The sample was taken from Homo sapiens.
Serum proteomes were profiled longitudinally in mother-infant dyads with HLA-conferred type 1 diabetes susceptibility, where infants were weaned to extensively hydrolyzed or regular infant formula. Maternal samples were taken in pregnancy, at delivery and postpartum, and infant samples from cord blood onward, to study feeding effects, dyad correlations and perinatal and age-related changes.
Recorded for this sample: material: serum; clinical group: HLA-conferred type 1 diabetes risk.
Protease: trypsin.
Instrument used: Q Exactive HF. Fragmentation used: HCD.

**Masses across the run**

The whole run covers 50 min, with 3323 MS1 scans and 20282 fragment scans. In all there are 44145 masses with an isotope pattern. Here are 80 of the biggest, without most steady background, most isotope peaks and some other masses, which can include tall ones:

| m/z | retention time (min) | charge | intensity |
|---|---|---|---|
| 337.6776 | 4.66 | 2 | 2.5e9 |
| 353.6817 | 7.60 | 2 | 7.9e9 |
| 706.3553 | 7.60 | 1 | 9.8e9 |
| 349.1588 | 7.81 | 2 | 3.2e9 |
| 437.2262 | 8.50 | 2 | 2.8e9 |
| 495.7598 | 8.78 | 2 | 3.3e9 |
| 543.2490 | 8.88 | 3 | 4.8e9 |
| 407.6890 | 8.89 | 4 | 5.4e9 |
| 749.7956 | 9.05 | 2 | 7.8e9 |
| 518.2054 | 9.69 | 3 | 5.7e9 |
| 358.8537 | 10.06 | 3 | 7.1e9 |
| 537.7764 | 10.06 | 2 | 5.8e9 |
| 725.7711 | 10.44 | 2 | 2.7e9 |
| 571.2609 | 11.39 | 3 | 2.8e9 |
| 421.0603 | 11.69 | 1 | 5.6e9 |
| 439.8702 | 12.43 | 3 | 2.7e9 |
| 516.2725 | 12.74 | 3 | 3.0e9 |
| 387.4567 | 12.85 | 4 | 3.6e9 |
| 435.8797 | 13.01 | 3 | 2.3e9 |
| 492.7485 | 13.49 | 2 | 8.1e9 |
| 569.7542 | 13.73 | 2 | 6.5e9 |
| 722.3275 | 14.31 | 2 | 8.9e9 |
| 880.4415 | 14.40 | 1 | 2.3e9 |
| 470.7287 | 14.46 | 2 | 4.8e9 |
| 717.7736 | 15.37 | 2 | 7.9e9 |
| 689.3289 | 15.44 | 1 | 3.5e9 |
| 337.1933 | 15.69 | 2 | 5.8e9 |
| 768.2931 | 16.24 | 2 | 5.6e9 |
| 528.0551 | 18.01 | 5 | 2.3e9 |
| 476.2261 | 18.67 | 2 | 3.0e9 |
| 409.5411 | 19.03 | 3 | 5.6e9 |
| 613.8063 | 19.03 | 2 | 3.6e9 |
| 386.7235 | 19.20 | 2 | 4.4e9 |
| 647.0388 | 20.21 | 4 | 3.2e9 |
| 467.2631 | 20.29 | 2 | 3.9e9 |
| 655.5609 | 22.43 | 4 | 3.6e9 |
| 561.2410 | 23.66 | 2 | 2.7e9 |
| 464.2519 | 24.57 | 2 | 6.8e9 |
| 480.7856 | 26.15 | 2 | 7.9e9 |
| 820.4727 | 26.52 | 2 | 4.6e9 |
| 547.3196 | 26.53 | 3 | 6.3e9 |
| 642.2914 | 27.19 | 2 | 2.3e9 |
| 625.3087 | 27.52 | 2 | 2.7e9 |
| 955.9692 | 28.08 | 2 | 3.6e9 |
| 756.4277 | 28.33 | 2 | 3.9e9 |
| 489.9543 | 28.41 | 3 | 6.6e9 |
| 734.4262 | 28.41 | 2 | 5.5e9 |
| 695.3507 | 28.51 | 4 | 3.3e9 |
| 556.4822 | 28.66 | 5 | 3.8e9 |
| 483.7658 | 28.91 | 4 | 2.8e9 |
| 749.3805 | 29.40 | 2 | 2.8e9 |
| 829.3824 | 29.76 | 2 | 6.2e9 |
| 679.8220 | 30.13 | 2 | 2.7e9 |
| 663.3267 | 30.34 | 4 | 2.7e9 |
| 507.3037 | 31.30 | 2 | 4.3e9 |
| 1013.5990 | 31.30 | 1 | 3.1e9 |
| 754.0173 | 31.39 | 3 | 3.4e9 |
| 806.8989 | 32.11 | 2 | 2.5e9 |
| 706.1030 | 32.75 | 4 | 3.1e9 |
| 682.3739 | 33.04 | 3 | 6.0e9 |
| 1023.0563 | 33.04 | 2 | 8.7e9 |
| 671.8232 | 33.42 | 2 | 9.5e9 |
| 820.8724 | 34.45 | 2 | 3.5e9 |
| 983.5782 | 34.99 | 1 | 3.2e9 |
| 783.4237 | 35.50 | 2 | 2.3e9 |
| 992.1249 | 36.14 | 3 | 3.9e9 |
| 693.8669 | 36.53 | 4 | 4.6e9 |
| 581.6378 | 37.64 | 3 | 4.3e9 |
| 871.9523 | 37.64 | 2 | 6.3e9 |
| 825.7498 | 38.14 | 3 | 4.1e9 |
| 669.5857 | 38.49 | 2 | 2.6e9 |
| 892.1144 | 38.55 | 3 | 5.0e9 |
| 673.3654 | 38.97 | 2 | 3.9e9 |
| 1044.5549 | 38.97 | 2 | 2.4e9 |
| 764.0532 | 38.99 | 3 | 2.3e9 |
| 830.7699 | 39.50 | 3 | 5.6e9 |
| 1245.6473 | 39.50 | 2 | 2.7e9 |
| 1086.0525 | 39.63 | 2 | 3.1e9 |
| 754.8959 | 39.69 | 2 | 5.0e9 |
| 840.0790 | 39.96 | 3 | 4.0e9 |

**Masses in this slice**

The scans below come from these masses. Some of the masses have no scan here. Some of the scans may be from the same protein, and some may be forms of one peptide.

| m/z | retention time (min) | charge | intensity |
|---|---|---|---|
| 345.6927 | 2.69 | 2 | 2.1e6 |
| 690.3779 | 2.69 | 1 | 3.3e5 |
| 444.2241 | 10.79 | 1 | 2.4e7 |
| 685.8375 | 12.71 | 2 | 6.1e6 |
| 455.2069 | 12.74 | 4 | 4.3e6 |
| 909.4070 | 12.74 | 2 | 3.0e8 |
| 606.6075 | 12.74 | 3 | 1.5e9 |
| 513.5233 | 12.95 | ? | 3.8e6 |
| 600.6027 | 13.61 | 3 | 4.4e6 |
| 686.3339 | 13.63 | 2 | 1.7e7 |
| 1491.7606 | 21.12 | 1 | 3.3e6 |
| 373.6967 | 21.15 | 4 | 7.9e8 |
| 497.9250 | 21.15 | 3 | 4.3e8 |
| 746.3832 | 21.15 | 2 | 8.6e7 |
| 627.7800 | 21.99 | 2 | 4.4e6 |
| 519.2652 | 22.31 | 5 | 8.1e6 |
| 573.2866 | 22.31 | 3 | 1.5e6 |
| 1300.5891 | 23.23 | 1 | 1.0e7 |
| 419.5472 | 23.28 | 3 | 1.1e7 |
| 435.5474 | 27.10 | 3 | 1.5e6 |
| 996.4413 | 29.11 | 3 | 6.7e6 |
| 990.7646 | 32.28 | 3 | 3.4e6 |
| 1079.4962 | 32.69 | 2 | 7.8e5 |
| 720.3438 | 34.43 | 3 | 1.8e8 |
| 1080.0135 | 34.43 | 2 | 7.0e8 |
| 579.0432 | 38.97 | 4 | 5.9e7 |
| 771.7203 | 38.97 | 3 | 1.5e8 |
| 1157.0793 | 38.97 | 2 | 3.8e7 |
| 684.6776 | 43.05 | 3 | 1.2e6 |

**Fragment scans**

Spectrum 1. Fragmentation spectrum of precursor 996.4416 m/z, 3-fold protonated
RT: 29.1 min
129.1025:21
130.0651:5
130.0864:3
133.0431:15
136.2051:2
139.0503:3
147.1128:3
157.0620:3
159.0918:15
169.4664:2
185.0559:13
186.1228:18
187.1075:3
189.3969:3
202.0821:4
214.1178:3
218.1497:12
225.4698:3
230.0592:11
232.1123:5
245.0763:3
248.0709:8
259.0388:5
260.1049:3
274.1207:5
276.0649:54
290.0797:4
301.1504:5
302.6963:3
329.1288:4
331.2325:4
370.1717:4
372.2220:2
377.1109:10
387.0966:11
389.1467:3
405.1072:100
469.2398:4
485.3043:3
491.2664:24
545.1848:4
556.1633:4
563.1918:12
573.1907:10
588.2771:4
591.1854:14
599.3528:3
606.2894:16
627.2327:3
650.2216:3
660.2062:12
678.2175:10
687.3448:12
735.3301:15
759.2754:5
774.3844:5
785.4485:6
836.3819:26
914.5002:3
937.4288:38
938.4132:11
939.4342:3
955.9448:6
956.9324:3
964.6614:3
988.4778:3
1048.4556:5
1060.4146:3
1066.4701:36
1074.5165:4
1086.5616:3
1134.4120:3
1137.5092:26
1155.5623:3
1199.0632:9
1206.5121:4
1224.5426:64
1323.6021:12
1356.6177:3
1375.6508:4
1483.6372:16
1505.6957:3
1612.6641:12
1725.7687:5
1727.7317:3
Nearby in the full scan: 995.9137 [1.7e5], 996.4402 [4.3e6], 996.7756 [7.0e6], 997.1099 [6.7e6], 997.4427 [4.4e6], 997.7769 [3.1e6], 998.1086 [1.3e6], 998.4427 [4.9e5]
Candidate: C[Carbamidomethyl]DEWSVNSVGKIEC[Carbamidomethyl]VSAETTEDC[Carbamidomethyl]IAK
How sure: 0.99
Peaks accounted for:
mz,ion
147.1128,y1+ +K
218.1497,y2+ +A
331.2325,y3+ +I
491.2664,y4+ +C[Carbamidomethyl]
606.2894,y5+ +D
735.3301,y6+ +E
836.3819,y7+ +T
937.4288,y8+ +T
1066.4701,y9+ +E
1137.5092,y10+ +A
1224.5426,y11+ +S
1323.6021,y12+ +V
1483.6372,y13+ +C[Carbamidomethyl]
1725.7687,y15+ +IE
955.9448,y17++ +GK
1155.5623,y21++
1199.0632,y22++ +S
1356.6177,y24++ +EW
276.0649,b2+ +C[Carbamidomethyl]D
405.1072,b3+ +E
591.1854,b4+ +W
678.2175,b5+ +S
129.1025,y1-H2O+
130.0864,y1-NH3+
588.2771,y5-H2O+
1048.4556,y9-H2O+
387.0966,b3-H2O+
660.2062,b5-H2O+
759.2754,b6-H2O+
1060.4146,b9-NH3+
133.0431,a1+
248.0709,a2+
377.1109,a3+
563.1918,a4+
650.2216,a5+
186.1228,internal GK
187.1075,internal SV
202.0821,internal NS
214.1178,internal VN
232.1123,internal C[Carbamidomethyl]V-CO
245.0763,internal DE
260.1049,internal C[Carbamidomethyl]V
274.1207,internal WS
290.0797,internal EC[Carbamidomethyl]
301.1504,internal SVN
372.2220,internal SVGK
389.1467,internal EC[Carbamidomethyl]V
159.0918,imm. W

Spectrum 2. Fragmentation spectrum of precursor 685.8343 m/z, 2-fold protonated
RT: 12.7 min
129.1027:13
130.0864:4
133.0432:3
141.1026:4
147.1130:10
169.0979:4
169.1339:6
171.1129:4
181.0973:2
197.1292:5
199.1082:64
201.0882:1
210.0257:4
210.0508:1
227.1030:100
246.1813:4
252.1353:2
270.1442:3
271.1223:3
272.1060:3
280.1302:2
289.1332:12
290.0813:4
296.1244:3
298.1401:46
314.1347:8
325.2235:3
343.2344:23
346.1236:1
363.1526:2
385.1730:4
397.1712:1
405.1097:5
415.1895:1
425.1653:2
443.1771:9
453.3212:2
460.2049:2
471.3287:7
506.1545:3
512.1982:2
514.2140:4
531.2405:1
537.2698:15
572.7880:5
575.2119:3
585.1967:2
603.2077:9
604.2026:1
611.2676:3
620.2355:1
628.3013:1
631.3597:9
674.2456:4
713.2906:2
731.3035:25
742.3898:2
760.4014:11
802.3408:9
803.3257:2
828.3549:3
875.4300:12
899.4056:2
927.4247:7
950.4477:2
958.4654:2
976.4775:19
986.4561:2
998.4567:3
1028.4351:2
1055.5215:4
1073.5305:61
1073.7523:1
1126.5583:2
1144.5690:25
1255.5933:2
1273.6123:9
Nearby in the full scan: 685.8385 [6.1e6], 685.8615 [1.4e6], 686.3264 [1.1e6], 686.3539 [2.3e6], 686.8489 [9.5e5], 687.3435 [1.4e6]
Candidate: PEAPTDEC[Carbamidomethyl]KPVK
How sure: 0.99
Peaks accounted for:
mz,ion
147.1130,y1+ +K
246.1813,y2+ +V
343.2344,y3+ +P
471.3287,y4+ +K
631.3597,y5+ +C[Carbamidomethyl]
760.4014,y6+ +E
875.4300,y7+ +D
976.4775,y8+ +T
1073.5305,y9+ +P
537.2698,y9++
1144.5690,y10+ +A
572.7880,y10++
1273.6123,y11+ +E
227.1030,b2+ +PE
298.1401,b3+ +A
611.2676,b6+ +PTD
1028.4351,b9+ +EC[Carbamidomethyl]K
129.1027,y1-H2O+
130.0864,y1-NH3+
325.2235,y3-H2O+
453.3212,y4-H2O+
742.3898,y6-H2O+
958.4654,y8-H2O+
1055.5215,y9-H2O+
1126.5583,y10-H2O+
1255.5933,y11-H2O+
628.3013,y11-H2O++
280.1302,b3-H2O+
199.1082,a2+
270.1442,a3+
141.1026,internal AP-CO
169.0979,internal AP
169.1339,internal PV-CO
197.1292,internal PV
201.0882,internal EA
289.1332,internal C[Carbamidomethyl]K
290.0813,internal EC[Carbamidomethyl]
296.1244,internal PTD-H2O
314.1347,internal PTD
346.1236,internal TDE
385.1730,internal APTD
405.1097,internal DEC[Carbamidomethyl]
443.1771,internal PTDE
506.1545,internal TDEC[Carbamidomethyl]
603.2077,internal PTDEC[Carbamidomethyl]
731.3035,internal PTDEC[Carbamidomethyl]K
133.0432,imm. C(cam)

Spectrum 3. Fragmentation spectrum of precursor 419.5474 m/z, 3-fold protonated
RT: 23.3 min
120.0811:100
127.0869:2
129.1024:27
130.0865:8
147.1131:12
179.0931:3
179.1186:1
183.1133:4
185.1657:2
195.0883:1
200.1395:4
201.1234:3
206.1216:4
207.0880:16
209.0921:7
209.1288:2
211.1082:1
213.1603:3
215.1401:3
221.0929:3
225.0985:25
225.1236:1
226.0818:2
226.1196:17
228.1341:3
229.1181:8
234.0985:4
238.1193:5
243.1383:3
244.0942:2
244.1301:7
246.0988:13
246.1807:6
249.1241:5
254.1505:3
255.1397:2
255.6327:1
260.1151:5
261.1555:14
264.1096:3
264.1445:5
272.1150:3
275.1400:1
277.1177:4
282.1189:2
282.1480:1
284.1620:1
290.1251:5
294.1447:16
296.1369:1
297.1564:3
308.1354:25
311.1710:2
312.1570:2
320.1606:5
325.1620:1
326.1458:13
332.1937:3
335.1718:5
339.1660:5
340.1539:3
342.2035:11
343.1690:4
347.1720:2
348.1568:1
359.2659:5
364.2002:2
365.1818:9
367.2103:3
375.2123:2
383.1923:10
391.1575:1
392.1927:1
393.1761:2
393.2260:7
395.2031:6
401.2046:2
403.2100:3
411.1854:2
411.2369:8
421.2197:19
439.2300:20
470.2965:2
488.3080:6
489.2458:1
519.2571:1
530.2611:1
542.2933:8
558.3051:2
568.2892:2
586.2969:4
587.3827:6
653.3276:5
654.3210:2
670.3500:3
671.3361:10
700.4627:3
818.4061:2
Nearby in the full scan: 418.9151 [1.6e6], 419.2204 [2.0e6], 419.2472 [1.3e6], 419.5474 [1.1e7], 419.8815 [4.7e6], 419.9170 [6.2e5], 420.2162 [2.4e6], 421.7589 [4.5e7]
Candidate: none found

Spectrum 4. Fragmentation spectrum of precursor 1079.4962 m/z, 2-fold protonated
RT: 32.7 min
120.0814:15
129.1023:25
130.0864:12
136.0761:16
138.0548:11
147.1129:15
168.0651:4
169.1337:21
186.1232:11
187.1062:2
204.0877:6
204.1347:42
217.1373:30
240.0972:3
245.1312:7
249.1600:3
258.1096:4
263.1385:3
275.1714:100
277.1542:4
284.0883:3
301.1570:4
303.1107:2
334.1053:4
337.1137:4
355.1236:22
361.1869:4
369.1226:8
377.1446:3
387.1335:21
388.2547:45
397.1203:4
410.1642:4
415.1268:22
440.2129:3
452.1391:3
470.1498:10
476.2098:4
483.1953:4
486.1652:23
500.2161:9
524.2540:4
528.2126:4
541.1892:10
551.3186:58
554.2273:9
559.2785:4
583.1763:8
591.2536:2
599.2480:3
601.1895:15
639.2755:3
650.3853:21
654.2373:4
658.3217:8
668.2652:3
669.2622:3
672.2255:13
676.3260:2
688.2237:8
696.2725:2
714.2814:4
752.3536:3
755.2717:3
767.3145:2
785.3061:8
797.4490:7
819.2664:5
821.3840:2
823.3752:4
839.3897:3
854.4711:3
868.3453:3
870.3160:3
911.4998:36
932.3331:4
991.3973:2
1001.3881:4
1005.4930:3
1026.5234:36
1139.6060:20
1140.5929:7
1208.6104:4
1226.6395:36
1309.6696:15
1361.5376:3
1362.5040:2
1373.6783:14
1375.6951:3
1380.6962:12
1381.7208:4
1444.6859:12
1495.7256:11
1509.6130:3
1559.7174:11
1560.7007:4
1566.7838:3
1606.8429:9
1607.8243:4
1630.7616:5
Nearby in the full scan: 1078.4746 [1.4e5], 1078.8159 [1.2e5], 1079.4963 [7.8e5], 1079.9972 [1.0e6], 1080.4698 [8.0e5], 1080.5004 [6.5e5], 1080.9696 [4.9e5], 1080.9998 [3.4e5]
Candidate: IMN[Ammonia-loss]GEADAM[Oxidation]SLDGGFVYIAGK
How sure: 0.70
Peaks accounted for:
mz,ion
147.1129,y1+ +K
204.1347,y2+ +G
275.1714,y3+ +A
388.2547,y4+ +I
551.3186,y5+ +Y
650.3853,y6+ +V
797.4490,y7+ +F
854.4711,y8+ +G
911.4998,y9+ +G
1026.5234,y10+ +D
1139.6060,y11+ +L
1226.6395,y12+ +S
1373.6783,y13+ +M[Oxidation]
1444.6859,y14+ +A
1559.7174,y15+ +D
1630.7616,y16+ +A
245.1312,b2+ +IM
528.2126,b5+ +N[Ammonia-loss]GE
599.2480,b6+ +A
714.2814,b7+ +D
785.3061,b8+ +A
932.3331,b9+ +M[Oxidation]
1361.5376,b14+
129.1023,y1-H2O+
130.0864,y1-NH3+
186.1232,y2-H2O+
187.1062,y2-NH3+
1208.6104,y12-H2O+
1309.6696,y13-CH4SO+
1566.7838,y16-CH4SO+
696.2725,b7-H2O+
767.3145,b8-H2O+
868.3453,b9-CH4SO+
217.1373,a2+
500.2161,a5+
240.0972,internal GEA-H2O
249.1600,internal YI-CO
258.1096,internal GEA
263.1385,internal VY
277.1542,internal YI
284.0883,internal N[Ammonia-loss]GE
334.1053,internal DAM[Oxidation]
355.1236,internal N[Ammonia-loss]GEA
361.1869,internal GGFV
377.1446,internal DGGF
415.1268,internal MN[Ammonia-loss]GE
120.0814,imm. F
136.0761,imm. Y

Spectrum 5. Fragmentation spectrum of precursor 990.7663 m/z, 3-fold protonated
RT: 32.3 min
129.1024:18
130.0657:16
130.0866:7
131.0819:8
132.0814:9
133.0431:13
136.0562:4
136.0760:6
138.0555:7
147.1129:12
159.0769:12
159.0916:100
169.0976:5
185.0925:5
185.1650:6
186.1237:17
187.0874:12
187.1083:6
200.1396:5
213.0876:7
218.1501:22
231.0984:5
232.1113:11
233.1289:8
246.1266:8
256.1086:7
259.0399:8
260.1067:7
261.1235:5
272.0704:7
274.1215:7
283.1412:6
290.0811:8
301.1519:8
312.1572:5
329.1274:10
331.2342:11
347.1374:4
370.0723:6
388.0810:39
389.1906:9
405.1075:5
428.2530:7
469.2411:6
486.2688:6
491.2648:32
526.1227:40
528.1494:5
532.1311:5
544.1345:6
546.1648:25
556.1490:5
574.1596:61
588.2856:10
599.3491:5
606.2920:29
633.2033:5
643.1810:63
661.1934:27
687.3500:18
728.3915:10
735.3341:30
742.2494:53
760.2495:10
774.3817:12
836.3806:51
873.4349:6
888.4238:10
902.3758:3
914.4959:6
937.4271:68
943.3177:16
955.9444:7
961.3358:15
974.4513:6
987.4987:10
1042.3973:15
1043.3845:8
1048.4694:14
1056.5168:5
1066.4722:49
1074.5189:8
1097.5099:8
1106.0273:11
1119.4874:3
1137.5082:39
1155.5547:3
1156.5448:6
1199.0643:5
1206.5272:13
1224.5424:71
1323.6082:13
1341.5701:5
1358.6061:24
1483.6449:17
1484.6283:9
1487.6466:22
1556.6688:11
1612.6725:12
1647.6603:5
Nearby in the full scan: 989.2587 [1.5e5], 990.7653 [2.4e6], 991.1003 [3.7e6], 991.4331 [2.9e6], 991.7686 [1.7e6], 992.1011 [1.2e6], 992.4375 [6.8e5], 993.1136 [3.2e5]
Compared with scan 1, the neutral mass is about 17.03 Da lighter. Recurring here: that scan's y9+, y10+, y11+, y12+, y13+, y17++, y21++ and y22++. Moved by the same mass: scan 1's b2+ to 259.0399, b3+ to 388.0810, b4+ to 574.1596, b5+ to 661.1934.
Candidate: C[Pyro-carbamidomethyl]DEWSVNSVGKIEC[Carbamidomethyl]VSAETTEDC[Carbamidomethyl]IAK
How sure: 0.75
Peaks accounted for:
mz,ion
147.1129,y1+ +K
218.1501,y2+ +A
331.2342,y3+ +I
491.2648,y4+ +C[Carbamidomethyl]
606.2920,y5+ +D
735.3341,y6+ +E
836.3806,y7+ +T
937.4271,y8+ +T
1066.4722,y9+ +E
1137.5082,y10+ +A
1224.5424,y11+ +S
1323.6082,y12+ +V
1483.6449,y13+ +C[Carbamidomethyl]
1612.6725,y14+ +E
955.9444,y17++ +GKI
1106.0273,y20++ +NSV
1155.5547,y21++ +V
1199.0643,y22++ +S
259.0399,b2+ +C[Pyro-carbamidomethyl]D
388.0810,b3+ +E
574.1596,b4+ +W
661.1934,b5+ +S
961.3358,b8+ +VNS
1358.6061,b12+
1487.6466,b13+ +E
129.1024,y1-H2O+
130.0866,y1-NH3+
200.1396,y2-H2O+
588.2856,y5-H2O+
1048.4694,y9-H2O+
1206.5272,y11-H2O+
1097.5099,y20-NH3++
370.0723,b3-H2O+
556.1490,b4-H2O+
643.1810,b5-H2O+
742.2494,b6-H2O+
943.3177,b8-H2O+
1042.3973,b9-H2O+
1043.3845,b9-NH3+
1341.5701,b12-NH3+
546.1648,a4+
131.0819,internal SA-CO
159.0769,internal SA
169.0976,internal SV-H2O
186.1237,internal GK
187.1083,internal SV
213.0876,internal ET-H2O
231.0984,internal ET
232.1113,internal C[Carbamidomethyl]V-CO
246.1266,internal C[Carbamidomethyl]I-CO
260.1067,internal C[Carbamidomethyl]V
272.0704,internal EC[Carbamidomethyl]-H2O
274.1215,internal C[Carbamidomethyl]I
283.1412,internal SVN-H2O
290.0811,internal EC[Carbamidomethyl]
301.1519,internal SVN
329.1274,internal C[Carbamidomethyl]VS-H2O
347.1374,internal C[Carbamidomethyl]VS
405.1075,internal EDC[Carbamidomethyl]
428.2530,internal GKIE
133.0431,imm. C(cam)
159.0916,imm. W

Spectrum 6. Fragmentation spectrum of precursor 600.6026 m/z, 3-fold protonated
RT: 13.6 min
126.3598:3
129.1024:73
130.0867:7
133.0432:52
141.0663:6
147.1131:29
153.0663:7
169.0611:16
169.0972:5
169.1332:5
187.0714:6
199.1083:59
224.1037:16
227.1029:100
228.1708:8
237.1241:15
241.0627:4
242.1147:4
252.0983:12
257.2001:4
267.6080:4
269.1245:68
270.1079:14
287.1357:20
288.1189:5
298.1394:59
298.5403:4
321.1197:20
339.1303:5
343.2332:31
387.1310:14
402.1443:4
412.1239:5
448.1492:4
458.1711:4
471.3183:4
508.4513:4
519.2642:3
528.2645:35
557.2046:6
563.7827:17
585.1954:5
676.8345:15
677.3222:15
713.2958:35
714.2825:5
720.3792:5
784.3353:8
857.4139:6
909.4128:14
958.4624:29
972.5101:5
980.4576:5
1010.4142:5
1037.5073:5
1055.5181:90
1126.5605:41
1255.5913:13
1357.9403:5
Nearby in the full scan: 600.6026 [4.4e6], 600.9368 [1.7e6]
Candidate: EGTC[Carbamidomethyl]PEAPTD[Dehydrated]EC[Carbamidomethyl]KPVK
How sure: 0.60
Competing matches: EGTC[Carbamidomethyl]PEAPTDE[Dehydrated]C[Carbamidomethyl]KPVK [0.20]; EGTC[Carbamidomethyl]PEAPT[Dehydrated]DEC[Carbamidomethyl]KPVK [0.05]
Too few site-determining ions to place the modification firmly.
Fragments explained for the first candidate:
mz,ion
147.1131,y1+ +K
343.2332,y3+ +PV
857.4139,y7+
958.4624,y8+ +T
1055.5181,y9+ +P
528.2645,y9++
1126.5605,y10+ +A
563.7827,y10++
1255.5913,y11+ +E
676.8345,y12++ +P
187.0714,b2+ +EG
288.1189,b3+ +T
448.1492,b4+ +C[Carbamidomethyl]
129.1024,y1-H2O+
130.0867,y1-NH3+
228.1708,y2-H2O+
1037.5073,y9-H2O+
519.2642,y9-H2O++
169.0611,b2-H2O+
270.1079,b3-H2O+
298.1394,internal PEA
387.1310,internal C[Carbamidomethyl]PE
458.1711,internal C[Carbamidomethyl]PEA
585.1954,internal PTD[Dehydrated]EC[Carbamidomethyl]
713.2958,internal PTD[Dehydrated]EC[Carbamidomethyl]K
133.0432,imm. C(cam)

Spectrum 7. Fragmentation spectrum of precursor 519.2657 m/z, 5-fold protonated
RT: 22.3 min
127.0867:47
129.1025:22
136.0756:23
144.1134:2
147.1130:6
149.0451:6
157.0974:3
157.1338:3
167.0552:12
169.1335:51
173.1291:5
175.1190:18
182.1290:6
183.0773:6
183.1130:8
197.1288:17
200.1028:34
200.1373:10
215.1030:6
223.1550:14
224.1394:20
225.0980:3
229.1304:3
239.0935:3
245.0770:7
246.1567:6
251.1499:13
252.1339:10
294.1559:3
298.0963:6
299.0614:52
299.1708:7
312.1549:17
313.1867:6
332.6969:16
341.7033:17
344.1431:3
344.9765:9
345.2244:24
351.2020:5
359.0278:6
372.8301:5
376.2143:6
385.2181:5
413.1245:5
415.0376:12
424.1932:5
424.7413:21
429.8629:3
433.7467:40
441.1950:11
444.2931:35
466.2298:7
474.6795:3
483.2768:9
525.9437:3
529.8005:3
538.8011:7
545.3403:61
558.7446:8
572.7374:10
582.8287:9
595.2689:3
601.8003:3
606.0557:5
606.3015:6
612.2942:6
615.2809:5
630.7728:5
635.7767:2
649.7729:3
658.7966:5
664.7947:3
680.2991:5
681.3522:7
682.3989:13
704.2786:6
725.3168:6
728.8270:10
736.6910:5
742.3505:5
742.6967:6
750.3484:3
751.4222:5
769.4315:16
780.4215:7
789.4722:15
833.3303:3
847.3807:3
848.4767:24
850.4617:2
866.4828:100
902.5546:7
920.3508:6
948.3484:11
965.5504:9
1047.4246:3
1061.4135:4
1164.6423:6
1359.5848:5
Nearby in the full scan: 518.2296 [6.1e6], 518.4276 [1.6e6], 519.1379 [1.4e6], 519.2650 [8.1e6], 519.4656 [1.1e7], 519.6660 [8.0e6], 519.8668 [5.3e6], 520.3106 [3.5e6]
Candidate: no reliable match

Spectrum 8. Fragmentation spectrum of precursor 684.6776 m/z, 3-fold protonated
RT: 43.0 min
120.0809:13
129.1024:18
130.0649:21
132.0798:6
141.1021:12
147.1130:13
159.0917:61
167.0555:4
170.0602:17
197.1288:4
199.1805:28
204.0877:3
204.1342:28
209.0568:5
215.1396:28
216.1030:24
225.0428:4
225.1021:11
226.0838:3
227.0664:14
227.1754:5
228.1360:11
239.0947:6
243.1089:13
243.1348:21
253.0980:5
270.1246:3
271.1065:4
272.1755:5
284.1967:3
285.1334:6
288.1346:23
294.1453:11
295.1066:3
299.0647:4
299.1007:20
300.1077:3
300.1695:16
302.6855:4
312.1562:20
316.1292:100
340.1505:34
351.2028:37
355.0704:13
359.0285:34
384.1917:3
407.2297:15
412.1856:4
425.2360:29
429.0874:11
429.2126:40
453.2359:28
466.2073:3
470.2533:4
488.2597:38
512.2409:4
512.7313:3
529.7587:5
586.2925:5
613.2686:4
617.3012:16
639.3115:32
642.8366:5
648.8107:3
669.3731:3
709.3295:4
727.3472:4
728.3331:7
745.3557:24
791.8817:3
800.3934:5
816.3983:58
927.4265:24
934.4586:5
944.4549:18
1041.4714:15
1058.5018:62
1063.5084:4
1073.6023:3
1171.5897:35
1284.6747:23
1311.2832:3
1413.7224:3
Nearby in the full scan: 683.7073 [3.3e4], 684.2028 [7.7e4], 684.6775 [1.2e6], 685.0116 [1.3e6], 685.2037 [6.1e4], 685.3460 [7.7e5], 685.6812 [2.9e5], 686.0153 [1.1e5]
Candidate: [Glu->pyro-Glu]-EDLIWELLNQAQEHFGK
How sure: 0.75
Peaks accounted for:
mz,ion
147.1130,y1+ +K
204.1342,y2+ +G
351.2028,y3+ +F
488.2597,y4+ +H
617.3012,y5+ +E
745.3557,y6+ +Q
816.3983,y7+ +A
944.4549,y8+ +Q
1058.5018,y9+ +N
529.7587,y9++
1171.5897,y10+ +L
586.2925,y10++
1284.6747,y11+ +L
642.8366,y11++
1413.7224,y12+ +E
800.3934,y13++ +W
227.0664,b2+ +[Glu->pyro-Glu]-ED
340.1505,b3+ +L
453.2359,b4+ +I
639.3115,b5+ +W
129.1024,y1-H2O+
470.2533,y4-H2O+
727.3472,y6-H2O+
728.3331,y6-NH3+
927.4265,y8-NH3+
1041.4714,y9-NH3+
791.8817,y13-NH3++
209.0568,b2-H2O+
312.1562,a3+
425.2360,a4+
199.1805,internal LI-CO
215.1396,internal EL-CO
227.1754,internal LI
228.1360,internal LN
243.1089,internal NQ
243.1348,internal EL
272.1755,internal IW-CO
285.1334,internal HF
288.1346,internal WE-CO
300.1695,internal IW
316.1292,internal WE
429.2126,internal IWE
466.2073,internal AQEH
120.0809,imm. F
159.0917,imm. W

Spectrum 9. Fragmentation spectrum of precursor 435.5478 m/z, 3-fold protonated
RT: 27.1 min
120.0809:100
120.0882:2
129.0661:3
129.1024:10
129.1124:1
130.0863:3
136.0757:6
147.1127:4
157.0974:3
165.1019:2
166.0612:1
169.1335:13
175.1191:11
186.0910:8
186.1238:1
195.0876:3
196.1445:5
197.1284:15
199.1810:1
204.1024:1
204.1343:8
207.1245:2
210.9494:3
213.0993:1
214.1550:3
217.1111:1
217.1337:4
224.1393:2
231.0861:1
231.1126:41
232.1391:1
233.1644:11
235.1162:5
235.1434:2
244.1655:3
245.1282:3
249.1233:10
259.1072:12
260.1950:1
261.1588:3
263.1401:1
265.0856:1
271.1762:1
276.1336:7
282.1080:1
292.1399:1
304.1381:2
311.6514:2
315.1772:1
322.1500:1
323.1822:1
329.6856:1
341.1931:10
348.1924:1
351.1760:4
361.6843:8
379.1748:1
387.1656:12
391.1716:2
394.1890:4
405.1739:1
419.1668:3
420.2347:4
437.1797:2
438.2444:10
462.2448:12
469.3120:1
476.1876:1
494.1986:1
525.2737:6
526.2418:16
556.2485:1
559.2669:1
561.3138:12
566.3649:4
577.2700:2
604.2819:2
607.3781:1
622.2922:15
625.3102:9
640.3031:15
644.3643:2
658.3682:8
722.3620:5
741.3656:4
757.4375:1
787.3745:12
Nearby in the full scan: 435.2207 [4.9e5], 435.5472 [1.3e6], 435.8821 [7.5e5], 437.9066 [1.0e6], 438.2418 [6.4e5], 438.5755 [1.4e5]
Candidate: EFQLFS[Formyl]SPHGK
How sure: 0.90
Peaks accounted for:
mz,ion
147.1127,y1+ +K
204.1343,y2+ +G
341.1931,y3+ +H
438.2444,y4+ +P
525.2737,y5+ +S
263.1401,y5++
640.3031,y6+ +S[Formyl]
787.3745,y7+ +F
394.1890,y7++
405.1739,b3+ +EFQ
129.1024,y1-H2O+
130.0863,y1-NH3+
186.1238,y2-H2O+
323.1822,y3-H2O+
420.2347,y4-H2O+
622.2922,y6-H2O+
311.6514,y6-H2O++
259.1072,b2-H2O+
387.1656,b3-H2O+
249.1233,a2+
195.0876,internal HG
207.1245,internal PH-CO
233.1644,internal LF-CO
235.1162,internal PH
261.1588,internal LF
276.1336,internal FQ
292.1399,internal PHG
304.1381,internal SPH-H2O
322.1500,internal SPH
437.1797,internal S[Formyl]SPH
120.0809,imm. F

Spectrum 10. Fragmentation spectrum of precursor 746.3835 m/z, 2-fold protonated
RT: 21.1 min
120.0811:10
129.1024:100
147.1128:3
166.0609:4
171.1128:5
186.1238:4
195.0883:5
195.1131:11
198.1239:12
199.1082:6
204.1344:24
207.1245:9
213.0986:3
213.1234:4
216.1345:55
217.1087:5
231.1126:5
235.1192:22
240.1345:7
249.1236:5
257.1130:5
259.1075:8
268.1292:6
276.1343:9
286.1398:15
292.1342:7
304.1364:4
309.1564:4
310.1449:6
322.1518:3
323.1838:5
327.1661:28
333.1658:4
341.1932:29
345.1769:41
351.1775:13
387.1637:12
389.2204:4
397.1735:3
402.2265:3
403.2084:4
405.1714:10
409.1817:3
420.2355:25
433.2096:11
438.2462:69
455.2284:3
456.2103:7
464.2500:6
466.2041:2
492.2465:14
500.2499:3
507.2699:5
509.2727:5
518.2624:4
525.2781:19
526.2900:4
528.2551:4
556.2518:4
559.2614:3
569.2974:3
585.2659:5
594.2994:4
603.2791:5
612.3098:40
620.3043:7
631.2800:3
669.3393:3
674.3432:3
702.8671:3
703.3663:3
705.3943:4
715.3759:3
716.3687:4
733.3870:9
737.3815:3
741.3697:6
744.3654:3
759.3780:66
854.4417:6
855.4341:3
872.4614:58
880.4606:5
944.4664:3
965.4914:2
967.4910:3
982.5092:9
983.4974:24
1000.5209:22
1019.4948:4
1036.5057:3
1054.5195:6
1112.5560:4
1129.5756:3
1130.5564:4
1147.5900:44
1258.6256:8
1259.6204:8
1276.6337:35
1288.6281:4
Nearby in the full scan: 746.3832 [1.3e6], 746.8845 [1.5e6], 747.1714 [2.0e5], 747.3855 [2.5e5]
Compared with scan 9, the neutral mass is about 187.13 Da heavier. Shared peaks include that scan's y1+, y2+, y3+, y4+ and y5+.
Candidate: SKEFQLFSSPHGK
How sure: 0.99
Peaks accounted for:
mz,ion
147.1128,y1+ +K
204.1344,y2+ +G
341.1932,y3+ +H
438.2462,y4+ +P
525.2781,y5+ +S
612.3098,y6+ +S
759.3780,y7+ +F
872.4614,y8+ +L
1000.5209,y9+ +Q
1147.5900,y10+ +F
1276.6337,y11+ +E
702.8671,y12++ +K
216.1345,b2+ +SK
345.1769,b3+ +E
492.2465,b4+ +F
620.3043,b5+ +Q
733.3870,b6+ +L
880.4606,b7+ +F
967.4910,b8+ +S
1054.5195,b9+ +S
1288.6281,b11+ +PH
129.1024,y1-H2O+
186.1238,y2-H2O+
323.1838,y3-H2O+
420.2355,y4-H2O+
507.2699,y5-H2O+
594.2994,y6-H2O+
741.3697,y7-H2O+
855.4341,y8-NH3+
982.5092,y9-H2O+
983.4974,y9-NH3+
1129.5756,y10-H2O+
1130.5564,y10-NH3+
1258.6256,y11-H2O+
198.1239,b2-H2O+
199.1082,b2-NH3+
327.1661,b3-H2O+
603.2791,b5-NH3+
715.3759,b6-H2O+
1036.5057,b9-H2O+
464.2500,a4+
705.3943,a6+
737.3815,precursor-H2O++
195.0883,internal HG
207.1245,internal PH-CO
235.1192,internal PH
276.1343,internal FQ
322.1518,internal SPH
389.2204,internal FQL
409.1817,internal SSPH
518.2624,internal EFQL
120.0811,imm. F
703.3663,y12++ isotope
1259.6204,y11-H2O+ isotope

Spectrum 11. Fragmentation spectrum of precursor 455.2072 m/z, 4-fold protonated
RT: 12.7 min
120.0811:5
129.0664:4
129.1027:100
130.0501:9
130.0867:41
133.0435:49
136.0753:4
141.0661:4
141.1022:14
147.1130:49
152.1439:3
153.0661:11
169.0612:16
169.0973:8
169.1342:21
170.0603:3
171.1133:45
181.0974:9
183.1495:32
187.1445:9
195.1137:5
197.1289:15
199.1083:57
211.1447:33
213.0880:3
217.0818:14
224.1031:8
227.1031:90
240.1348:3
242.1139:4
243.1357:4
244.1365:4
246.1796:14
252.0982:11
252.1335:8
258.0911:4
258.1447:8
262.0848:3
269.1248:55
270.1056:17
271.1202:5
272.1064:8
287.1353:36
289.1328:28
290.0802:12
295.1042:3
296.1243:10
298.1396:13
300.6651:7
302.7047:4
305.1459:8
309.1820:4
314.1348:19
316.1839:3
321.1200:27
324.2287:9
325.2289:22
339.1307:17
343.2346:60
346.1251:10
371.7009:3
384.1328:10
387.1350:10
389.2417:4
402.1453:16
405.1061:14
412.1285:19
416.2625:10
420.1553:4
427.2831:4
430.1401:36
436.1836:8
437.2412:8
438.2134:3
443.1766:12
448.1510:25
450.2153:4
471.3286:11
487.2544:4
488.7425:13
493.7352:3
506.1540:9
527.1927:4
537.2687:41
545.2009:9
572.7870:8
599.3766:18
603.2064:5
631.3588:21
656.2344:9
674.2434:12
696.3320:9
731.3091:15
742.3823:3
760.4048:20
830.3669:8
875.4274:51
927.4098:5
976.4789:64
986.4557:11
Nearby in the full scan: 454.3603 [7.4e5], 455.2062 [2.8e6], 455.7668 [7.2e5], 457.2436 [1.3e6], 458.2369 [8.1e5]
Against scan 2, this peptide measures about 447.15 Da heavier. The two peak together, so the shorter may have broken off the longer in the ion source. The peaks in common include that scan's y3+, y4+, y5+, y6+, y7+, y8+, y9++ and y10++. Shifted by that mass: that scan's b2+ to 674.2434 (b6+ here).
Candidate: EGTC[Carbamidomethyl]PEAPTDEC[Carbamidomethyl]KPVK
How sure: 0.99
Peaks accounted for:
mz,ion
147.1130,y1+ +K
246.1796,y2+ +V
343.2346,y3+ +P
471.3286,y4+ +K
631.3588,y5+ +C[Carbamidomethyl]
316.1839,y5++
760.4048,y6+ +E
875.4274,y7+ +D
438.2134,y7++
976.4789,y8+ +T
488.7425,y8++
537.2687,y9++ +P
572.7870,y10++ +A
448.1510,b4+
545.2009,b5+ +P
674.2434,b6+ +E
129.1027,y1-H2O+
130.0867,y1-NH3+
371.7009,y6-H2O++
169.0612,b2-H2O+
270.1056,b3-H2O+
430.1401,b4-H2O+
527.1927,b5-H2O+
656.2344,b6-H2O+
420.1553,a4+
296.1243,internal PTD-H2O
298.1396,internal PEA
314.1348,internal PTD
346.1251,internal TDE
387.1350,internal C[Carbamidomethyl]PE
405.1061,internal DEC[Carbamidomethyl]
443.1766,internal PTDE
506.1540,internal TDEC[Carbamidomethyl]
603.2064,internal PTDEC[Carbamidomethyl]
133.0435,imm. C(cam)

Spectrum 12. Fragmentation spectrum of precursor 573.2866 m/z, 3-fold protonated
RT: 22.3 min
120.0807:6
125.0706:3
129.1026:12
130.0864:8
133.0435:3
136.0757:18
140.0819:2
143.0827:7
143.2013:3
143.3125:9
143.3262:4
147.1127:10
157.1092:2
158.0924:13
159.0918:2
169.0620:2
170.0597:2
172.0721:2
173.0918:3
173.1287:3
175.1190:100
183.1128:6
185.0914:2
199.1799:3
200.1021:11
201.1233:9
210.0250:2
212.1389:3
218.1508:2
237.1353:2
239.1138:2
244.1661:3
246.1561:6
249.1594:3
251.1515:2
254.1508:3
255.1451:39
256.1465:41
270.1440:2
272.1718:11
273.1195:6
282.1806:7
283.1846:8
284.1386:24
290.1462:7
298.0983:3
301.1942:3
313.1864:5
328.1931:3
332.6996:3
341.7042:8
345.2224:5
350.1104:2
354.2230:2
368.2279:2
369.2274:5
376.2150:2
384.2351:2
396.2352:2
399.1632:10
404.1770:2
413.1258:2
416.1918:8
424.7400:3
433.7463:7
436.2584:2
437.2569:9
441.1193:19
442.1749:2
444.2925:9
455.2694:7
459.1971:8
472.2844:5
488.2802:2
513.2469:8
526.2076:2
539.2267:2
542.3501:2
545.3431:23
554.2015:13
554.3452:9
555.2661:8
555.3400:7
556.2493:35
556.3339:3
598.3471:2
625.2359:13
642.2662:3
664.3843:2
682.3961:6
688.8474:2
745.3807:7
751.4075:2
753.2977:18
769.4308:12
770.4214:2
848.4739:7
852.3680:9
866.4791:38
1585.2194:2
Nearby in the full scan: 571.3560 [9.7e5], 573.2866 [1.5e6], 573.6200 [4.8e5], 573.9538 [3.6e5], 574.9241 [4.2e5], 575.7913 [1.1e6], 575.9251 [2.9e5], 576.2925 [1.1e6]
Candidate: [Formyl]-DC[Carbamidomethyl]HLAQVPSHTVVAR
How sure: 0.85
Peaks accounted for:
mz,ion
175.1190,y1+ +R
246.1561,y2+ +A
345.2224,y3+ +V
444.2925,y4+ +V
545.3431,y5+ +T
682.3961,y6+ +H
341.7042,y6++
769.4308,y7+ +S
866.4791,y8+ +P
433.7463,y8++
441.1193,b3+ +[Formyl]-DC[Carbamidomethyl]H
554.2015,b4+ +L
625.2359,b5+ +A
753.2977,b6+ +Q
852.3680,b7+ +V
157.1092,y1-H2O+
158.0924,y1-NH3+
328.1931,y3-NH3+
664.3843,y6-H2O+
332.6996,y6-H2O++
376.2150,y7-H2O++
848.4739,y8-H2O+
424.7400,y8-H2O++
413.1258,a3+
526.2076,a4+
173.1287,internal TV-CO
183.1128,internal TV-H2O
185.0914,internal PS
200.1021,internal AQ
201.1233,internal TV
239.1138,internal HT
251.1515,internal HL
298.0983,internal C[Carbamidomethyl]H
313.1864,internal LAQ
133.0435,imm. C(cam)

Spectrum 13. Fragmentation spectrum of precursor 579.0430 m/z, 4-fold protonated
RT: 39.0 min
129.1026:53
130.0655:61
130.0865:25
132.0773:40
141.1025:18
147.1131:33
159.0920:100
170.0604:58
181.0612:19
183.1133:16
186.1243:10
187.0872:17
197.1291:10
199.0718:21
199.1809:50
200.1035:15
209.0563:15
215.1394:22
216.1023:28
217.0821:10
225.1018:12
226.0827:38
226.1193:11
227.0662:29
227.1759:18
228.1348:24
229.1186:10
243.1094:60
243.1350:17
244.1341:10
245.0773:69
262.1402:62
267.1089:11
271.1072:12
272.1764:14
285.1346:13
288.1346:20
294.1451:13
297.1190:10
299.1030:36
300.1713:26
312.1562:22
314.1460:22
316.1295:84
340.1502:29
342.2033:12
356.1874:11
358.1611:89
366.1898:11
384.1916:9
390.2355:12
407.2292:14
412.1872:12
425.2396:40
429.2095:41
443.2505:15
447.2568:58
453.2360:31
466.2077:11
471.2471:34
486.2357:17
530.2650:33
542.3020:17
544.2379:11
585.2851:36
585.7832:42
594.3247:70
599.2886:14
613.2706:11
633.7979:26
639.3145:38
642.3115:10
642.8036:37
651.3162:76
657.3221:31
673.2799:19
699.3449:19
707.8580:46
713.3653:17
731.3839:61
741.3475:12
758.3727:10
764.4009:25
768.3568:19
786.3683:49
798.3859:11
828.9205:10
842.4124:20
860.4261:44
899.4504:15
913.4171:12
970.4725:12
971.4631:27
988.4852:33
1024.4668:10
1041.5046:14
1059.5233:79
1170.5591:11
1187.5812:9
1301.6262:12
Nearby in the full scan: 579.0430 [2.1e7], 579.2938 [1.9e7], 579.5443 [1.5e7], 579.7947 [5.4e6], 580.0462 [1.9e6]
Candidate: EDLIWELLNQAQEHFGKDK
How sure: 0.99
Peaks accounted for:
mz,ion
147.1131,y1+ +K
262.1402,y2+ +D
390.2355,y3+ +K
447.2568,y4+ +G
594.3247,y5+ +F
731.3839,y6+ +H
860.4261,y7+ +E
988.4852,y8+ +Q
1059.5233,y9+ +A
530.2650,y9++
1187.5812,y10+ +Q
1301.6262,y11+ +N
651.3162,y11++
707.8580,y12++ +L
764.4009,y13++ +L
828.9205,y14++ +E
245.0773,b2+ +ED
358.1611,b3+ +L
471.2471,b4+ +I
657.3221,b5+ +W
786.3683,b6+ +E
899.4504,b7+ +L
129.1026,y1-H2O+
130.0865,y1-NH3+
842.4124,y7-H2O+
970.4725,y8-H2O+
971.4631,y8-NH3+
486.2357,y8-NH3++
1041.5046,y9-H2O+
1170.5591,y10-NH3+
585.2851,y10-H2O++
585.7832,y10-NH3++
642.3115,y11-H2O++
642.8036,y11-NH3++
699.3449,y12-NH3++
227.0662,b2-H2O+
340.1502,b3-H2O+
453.2360,b4-H2O+
639.3145,b5-H2O+
768.3568,b6-H2O+
217.0821,a2+
443.2505,a4+
758.3727,a6+
186.1243,internal GK
199.1809,internal LI-CO
200.1035,internal QA
215.1394,internal EL-CO
227.1759,internal LI
228.1348,internal LN
229.1186,internal DL
243.1094,internal NQ
243.1350,internal EL
267.1089,internal EH
272.1764,internal IW-CO
285.1346,internal HF
288.1346,internal WE-CO
300.1713,internal IW
314.1460,internal NQA
316.1295,internal WE
342.2033,internal DLI
466.2077,internal AQEH
542.3020,internal LIWE
159.0920,imm. W

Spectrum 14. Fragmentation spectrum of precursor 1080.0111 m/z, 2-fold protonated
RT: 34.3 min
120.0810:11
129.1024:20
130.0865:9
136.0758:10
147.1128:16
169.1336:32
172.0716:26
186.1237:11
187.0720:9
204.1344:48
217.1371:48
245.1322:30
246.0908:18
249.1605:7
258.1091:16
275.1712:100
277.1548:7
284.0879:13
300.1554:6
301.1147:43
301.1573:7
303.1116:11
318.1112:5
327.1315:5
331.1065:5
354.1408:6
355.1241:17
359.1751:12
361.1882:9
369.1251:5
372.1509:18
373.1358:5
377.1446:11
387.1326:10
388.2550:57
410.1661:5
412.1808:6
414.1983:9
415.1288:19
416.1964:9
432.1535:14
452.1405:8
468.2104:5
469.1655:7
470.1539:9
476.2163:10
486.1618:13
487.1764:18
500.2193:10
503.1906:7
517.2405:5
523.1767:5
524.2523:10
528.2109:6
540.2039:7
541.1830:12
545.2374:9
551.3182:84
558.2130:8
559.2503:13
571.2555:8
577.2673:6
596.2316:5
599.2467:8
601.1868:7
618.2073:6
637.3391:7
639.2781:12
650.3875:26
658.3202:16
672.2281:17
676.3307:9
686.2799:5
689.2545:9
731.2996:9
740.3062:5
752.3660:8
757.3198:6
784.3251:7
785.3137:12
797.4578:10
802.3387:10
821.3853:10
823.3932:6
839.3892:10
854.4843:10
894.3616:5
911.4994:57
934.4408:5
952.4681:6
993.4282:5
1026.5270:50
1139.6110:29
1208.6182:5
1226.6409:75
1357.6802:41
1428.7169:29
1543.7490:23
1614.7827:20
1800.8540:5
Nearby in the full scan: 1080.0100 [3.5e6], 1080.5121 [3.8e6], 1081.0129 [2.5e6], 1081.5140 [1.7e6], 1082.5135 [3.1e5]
Candidate: IMNGEADAMSLDGGFVYIAGK
How sure: 0.99
Peaks accounted for:
mz,ion
147.1128,y1+ +K
204.1344,y2+ +G
275.1712,y3+ +A
388.2550,y4+ +I
551.3182,y5+ +Y
650.3875,y6+ +V
797.4578,y7+ +F
854.4843,y8+ +G
911.4994,y9+ +G
1026.5270,y10+ +D
1139.6110,y11+ +L
1226.6409,y12+ +S
1357.6802,y13+ +M
1428.7169,y14+ +A
1543.7490,y15+ +D
1614.7827,y16+ +A
1800.8540,y18+ +GE
245.1322,b2+ +IM
359.1751,b3+ +N
416.1964,b4+ +G
545.2374,b5+ +E
731.2996,b7+ +AD
802.3387,b8+ +A
129.1024,y1-H2O+
130.0865,y1-NH3+
186.1237,y2-H2O+
528.2109,b5-NH3+
599.2467,b6-NH3+
784.3251,b8-H2O+
785.3137,b8-NH3+
217.1371,a2+
517.2405,a5+
172.0716,internal NG
187.0720,internal GE
246.0908,internal MN
249.1605,internal YI-CO
258.1091,internal GEA
277.1548,internal YI
301.1147,internal NGE
303.1116,internal MNG
318.1112,internal DAM
361.1882,internal GGFV
372.1509,internal NGEA
373.1358,internal GEAD
377.1446,internal DGGF
432.1535,internal MNGE
120.0810,imm. F
136.0758,imm. Y

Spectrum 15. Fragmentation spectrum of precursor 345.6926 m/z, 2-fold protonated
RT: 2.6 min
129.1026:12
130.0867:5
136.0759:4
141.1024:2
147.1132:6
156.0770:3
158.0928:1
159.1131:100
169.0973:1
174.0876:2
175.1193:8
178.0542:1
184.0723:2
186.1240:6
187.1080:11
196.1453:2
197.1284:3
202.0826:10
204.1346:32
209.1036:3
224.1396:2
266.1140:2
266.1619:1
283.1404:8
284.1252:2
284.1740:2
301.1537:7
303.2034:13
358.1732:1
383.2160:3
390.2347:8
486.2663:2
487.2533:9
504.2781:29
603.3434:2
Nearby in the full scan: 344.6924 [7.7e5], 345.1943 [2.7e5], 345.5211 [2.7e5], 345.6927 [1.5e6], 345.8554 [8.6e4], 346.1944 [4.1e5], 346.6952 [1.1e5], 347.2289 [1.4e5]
Candidate: SVNSVGK
How sure: 0.99
Peaks accounted for:
mz,ion
147.1132,y1+ +K
204.1346,y2+ +G
303.2034,y3+ +V
390.2347,y4+ +S
504.2781,y5+ +N
603.3434,y6+ +V
187.1080,b2+ +SV
301.1537,b3+ +N
487.2533,b5+ +SV
129.1026,y1-H2O+
130.0867,y1-NH3+
186.1240,y2-H2O+
486.2663,y5-H2O+
169.0973,b2-H2O+
283.1404,b3-H2O+
284.1252,b3-NH3+
159.1131,a2+
174.0876,internal NS-CO
184.0723,internal NS-H2O
202.0826,internal NS
358.1732,internal NSVG

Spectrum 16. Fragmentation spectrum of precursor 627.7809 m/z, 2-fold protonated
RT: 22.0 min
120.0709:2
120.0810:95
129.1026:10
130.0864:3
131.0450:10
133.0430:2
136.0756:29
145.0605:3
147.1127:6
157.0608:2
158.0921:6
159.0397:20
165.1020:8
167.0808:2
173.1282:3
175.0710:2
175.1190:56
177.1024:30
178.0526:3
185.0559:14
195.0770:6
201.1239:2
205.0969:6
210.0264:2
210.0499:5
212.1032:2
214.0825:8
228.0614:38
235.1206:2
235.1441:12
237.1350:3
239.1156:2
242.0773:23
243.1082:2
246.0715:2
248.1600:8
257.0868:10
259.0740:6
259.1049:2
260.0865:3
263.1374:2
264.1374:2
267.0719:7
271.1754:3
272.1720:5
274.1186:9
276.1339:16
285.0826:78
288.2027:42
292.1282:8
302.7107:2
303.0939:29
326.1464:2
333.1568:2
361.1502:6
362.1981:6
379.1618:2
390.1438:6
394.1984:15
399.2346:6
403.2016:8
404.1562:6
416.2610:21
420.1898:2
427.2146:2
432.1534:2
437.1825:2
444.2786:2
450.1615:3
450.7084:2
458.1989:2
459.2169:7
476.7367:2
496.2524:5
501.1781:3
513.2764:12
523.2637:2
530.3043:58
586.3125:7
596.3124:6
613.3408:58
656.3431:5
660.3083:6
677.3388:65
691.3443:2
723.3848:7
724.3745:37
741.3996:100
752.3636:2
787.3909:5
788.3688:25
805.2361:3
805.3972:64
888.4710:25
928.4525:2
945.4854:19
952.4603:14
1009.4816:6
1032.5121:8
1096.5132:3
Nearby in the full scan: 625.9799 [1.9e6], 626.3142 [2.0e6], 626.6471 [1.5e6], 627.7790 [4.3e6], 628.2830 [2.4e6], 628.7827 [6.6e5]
Candidate: [Carbamyl]-DSGFQM[Oxidation]NQLR
How sure: 0.90
Peaks accounted for:
mz,ion
175.1190,y1+ +R
288.2027,y2+ +L
416.2610,y3+ +Q
530.3043,y4+ +N
677.3388,y5+ +M[Oxidation]
805.3972,y6+ +Q
403.2016,y6++
952.4603,y7+ +F
476.7367,y7++
1009.4816,y8+ +G
1096.5132,y9+ +S
159.0397,b1+ +[Carbamyl]-D
246.0715,b2+ +S
303.0939,b3+ +G
450.1615,b4+ +F
158.0921,y1-NH3+
271.1754,y2-NH3+
399.2346,y3-NH3+
513.2764,y4-NH3+
613.3408,y5-CH4SO+
660.3083,y5-NH3+
741.3996,y6-CH4SO+
788.3688,y6-NH3+
888.4710,y7-CH4SO+
945.4854,y8-CH4SO+
228.0614,b2-H2O+
285.0826,b3-H2O+
432.1534,b4-H2O+
131.0450,a1+
145.0605,internal SG
177.1024,internal GF-CO
205.0969,internal GF
243.1082,internal NQ
274.1186,internal SGF-H2O
276.1339,internal FQ
292.1282,internal SGF
333.1568,internal GFQ
390.1438,internal QM[Oxidation]N
420.1898,internal SGFQ
120.0810,imm. F

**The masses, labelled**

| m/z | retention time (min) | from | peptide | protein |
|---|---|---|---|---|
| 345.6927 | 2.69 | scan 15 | SVNSVGK | TF |
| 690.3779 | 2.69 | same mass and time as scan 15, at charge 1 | SVNSVGK | TF |
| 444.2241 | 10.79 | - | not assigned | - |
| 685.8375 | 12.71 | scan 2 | PEAPTDEC[Carbamidomethyl]KPVK | TF |
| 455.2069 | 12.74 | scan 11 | EGTC[Carbamidomethyl]PEAPTDEC[Carbamidomethyl]KPVK | TF |
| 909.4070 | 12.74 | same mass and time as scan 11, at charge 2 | EGTC[Carbamidomethyl]PEAPTDEC[Carbamidomethyl]KPVK | TF |
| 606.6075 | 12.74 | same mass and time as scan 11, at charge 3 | EGTC[Carbamidomethyl]PEAPTDEC[Carbamidomethyl]KPVK | TF |
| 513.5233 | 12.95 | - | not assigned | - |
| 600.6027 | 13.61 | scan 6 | EGTC[Carbamidomethyl]PEAPTD[Dehydrated]EC[Carbamidomethyl]KPVK (site uncertain) | TF |
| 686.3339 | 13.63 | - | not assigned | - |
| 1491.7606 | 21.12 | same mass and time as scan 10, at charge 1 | SKEFQLFSSPHGK | TF |
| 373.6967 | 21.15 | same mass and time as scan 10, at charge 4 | SKEFQLFSSPHGK | TF |
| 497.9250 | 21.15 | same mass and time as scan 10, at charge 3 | SKEFQLFSSPHGK | TF |
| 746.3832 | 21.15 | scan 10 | SKEFQLFSSPHGK | TF |
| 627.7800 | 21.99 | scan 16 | [Carbamyl]-DSGFQM[Oxidation]NQLR | TF |
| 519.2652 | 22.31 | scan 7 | not assigned | - |
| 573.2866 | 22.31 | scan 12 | [Formyl]-DC[Carbamidomethyl]HLAQVPSHTVVAR | TF |
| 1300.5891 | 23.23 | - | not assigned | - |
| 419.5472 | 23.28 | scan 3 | not assigned | - |
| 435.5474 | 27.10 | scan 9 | EFQLFS[Formyl]SPHGK | TF |
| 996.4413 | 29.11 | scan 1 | C[Carbamidomethyl]DEWSVNSVGKIEC[Carbamidomethyl]VSAETTEDC[Carbamidomethyl]IAK | TF |
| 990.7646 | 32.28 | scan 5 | C[Pyro-carbamidomethyl]DEWSVNSVGKIEC[Carbamidomethyl]VSAETTEDC[Carbamidomethyl]IAK (uncertain) | TF, if the peptide is right |
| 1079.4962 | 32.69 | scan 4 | IMN[Ammonia-loss]GEADAM[Oxidation]SLDGGFVYIAGK (uncertain) | TF, if the peptide is right |
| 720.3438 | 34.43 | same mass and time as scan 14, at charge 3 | IMNGEADAMSLDGGFVYIAGK | TF |
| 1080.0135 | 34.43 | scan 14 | IMNGEADAMSLDGGFVYIAGK | TF |
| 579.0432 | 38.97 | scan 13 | EDLIWELLNQAQEHFGKDK | TF |
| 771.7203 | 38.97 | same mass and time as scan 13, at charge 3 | EDLIWELLNQAQEHFGKDK | TF |
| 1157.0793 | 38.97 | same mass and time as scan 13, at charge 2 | EDLIWELLNQAQEHFGKDK | TF |
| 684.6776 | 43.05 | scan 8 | [Glu->pyro-Glu]-EDLIWELLNQAQEHFGK (uncertain) | TF, if the peptide is right |

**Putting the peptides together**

- Scans 1, 2, 6, 9, 10, 11, 12, 13, 14, 15 and 16: 10 peptides of Serotransferrin (TF, P02787). These scans cover residues 123-132, 259-273, 279-310, 347-362 and 374-420 of its 698 residues. Scans 4, 5 and 8 may belong here too.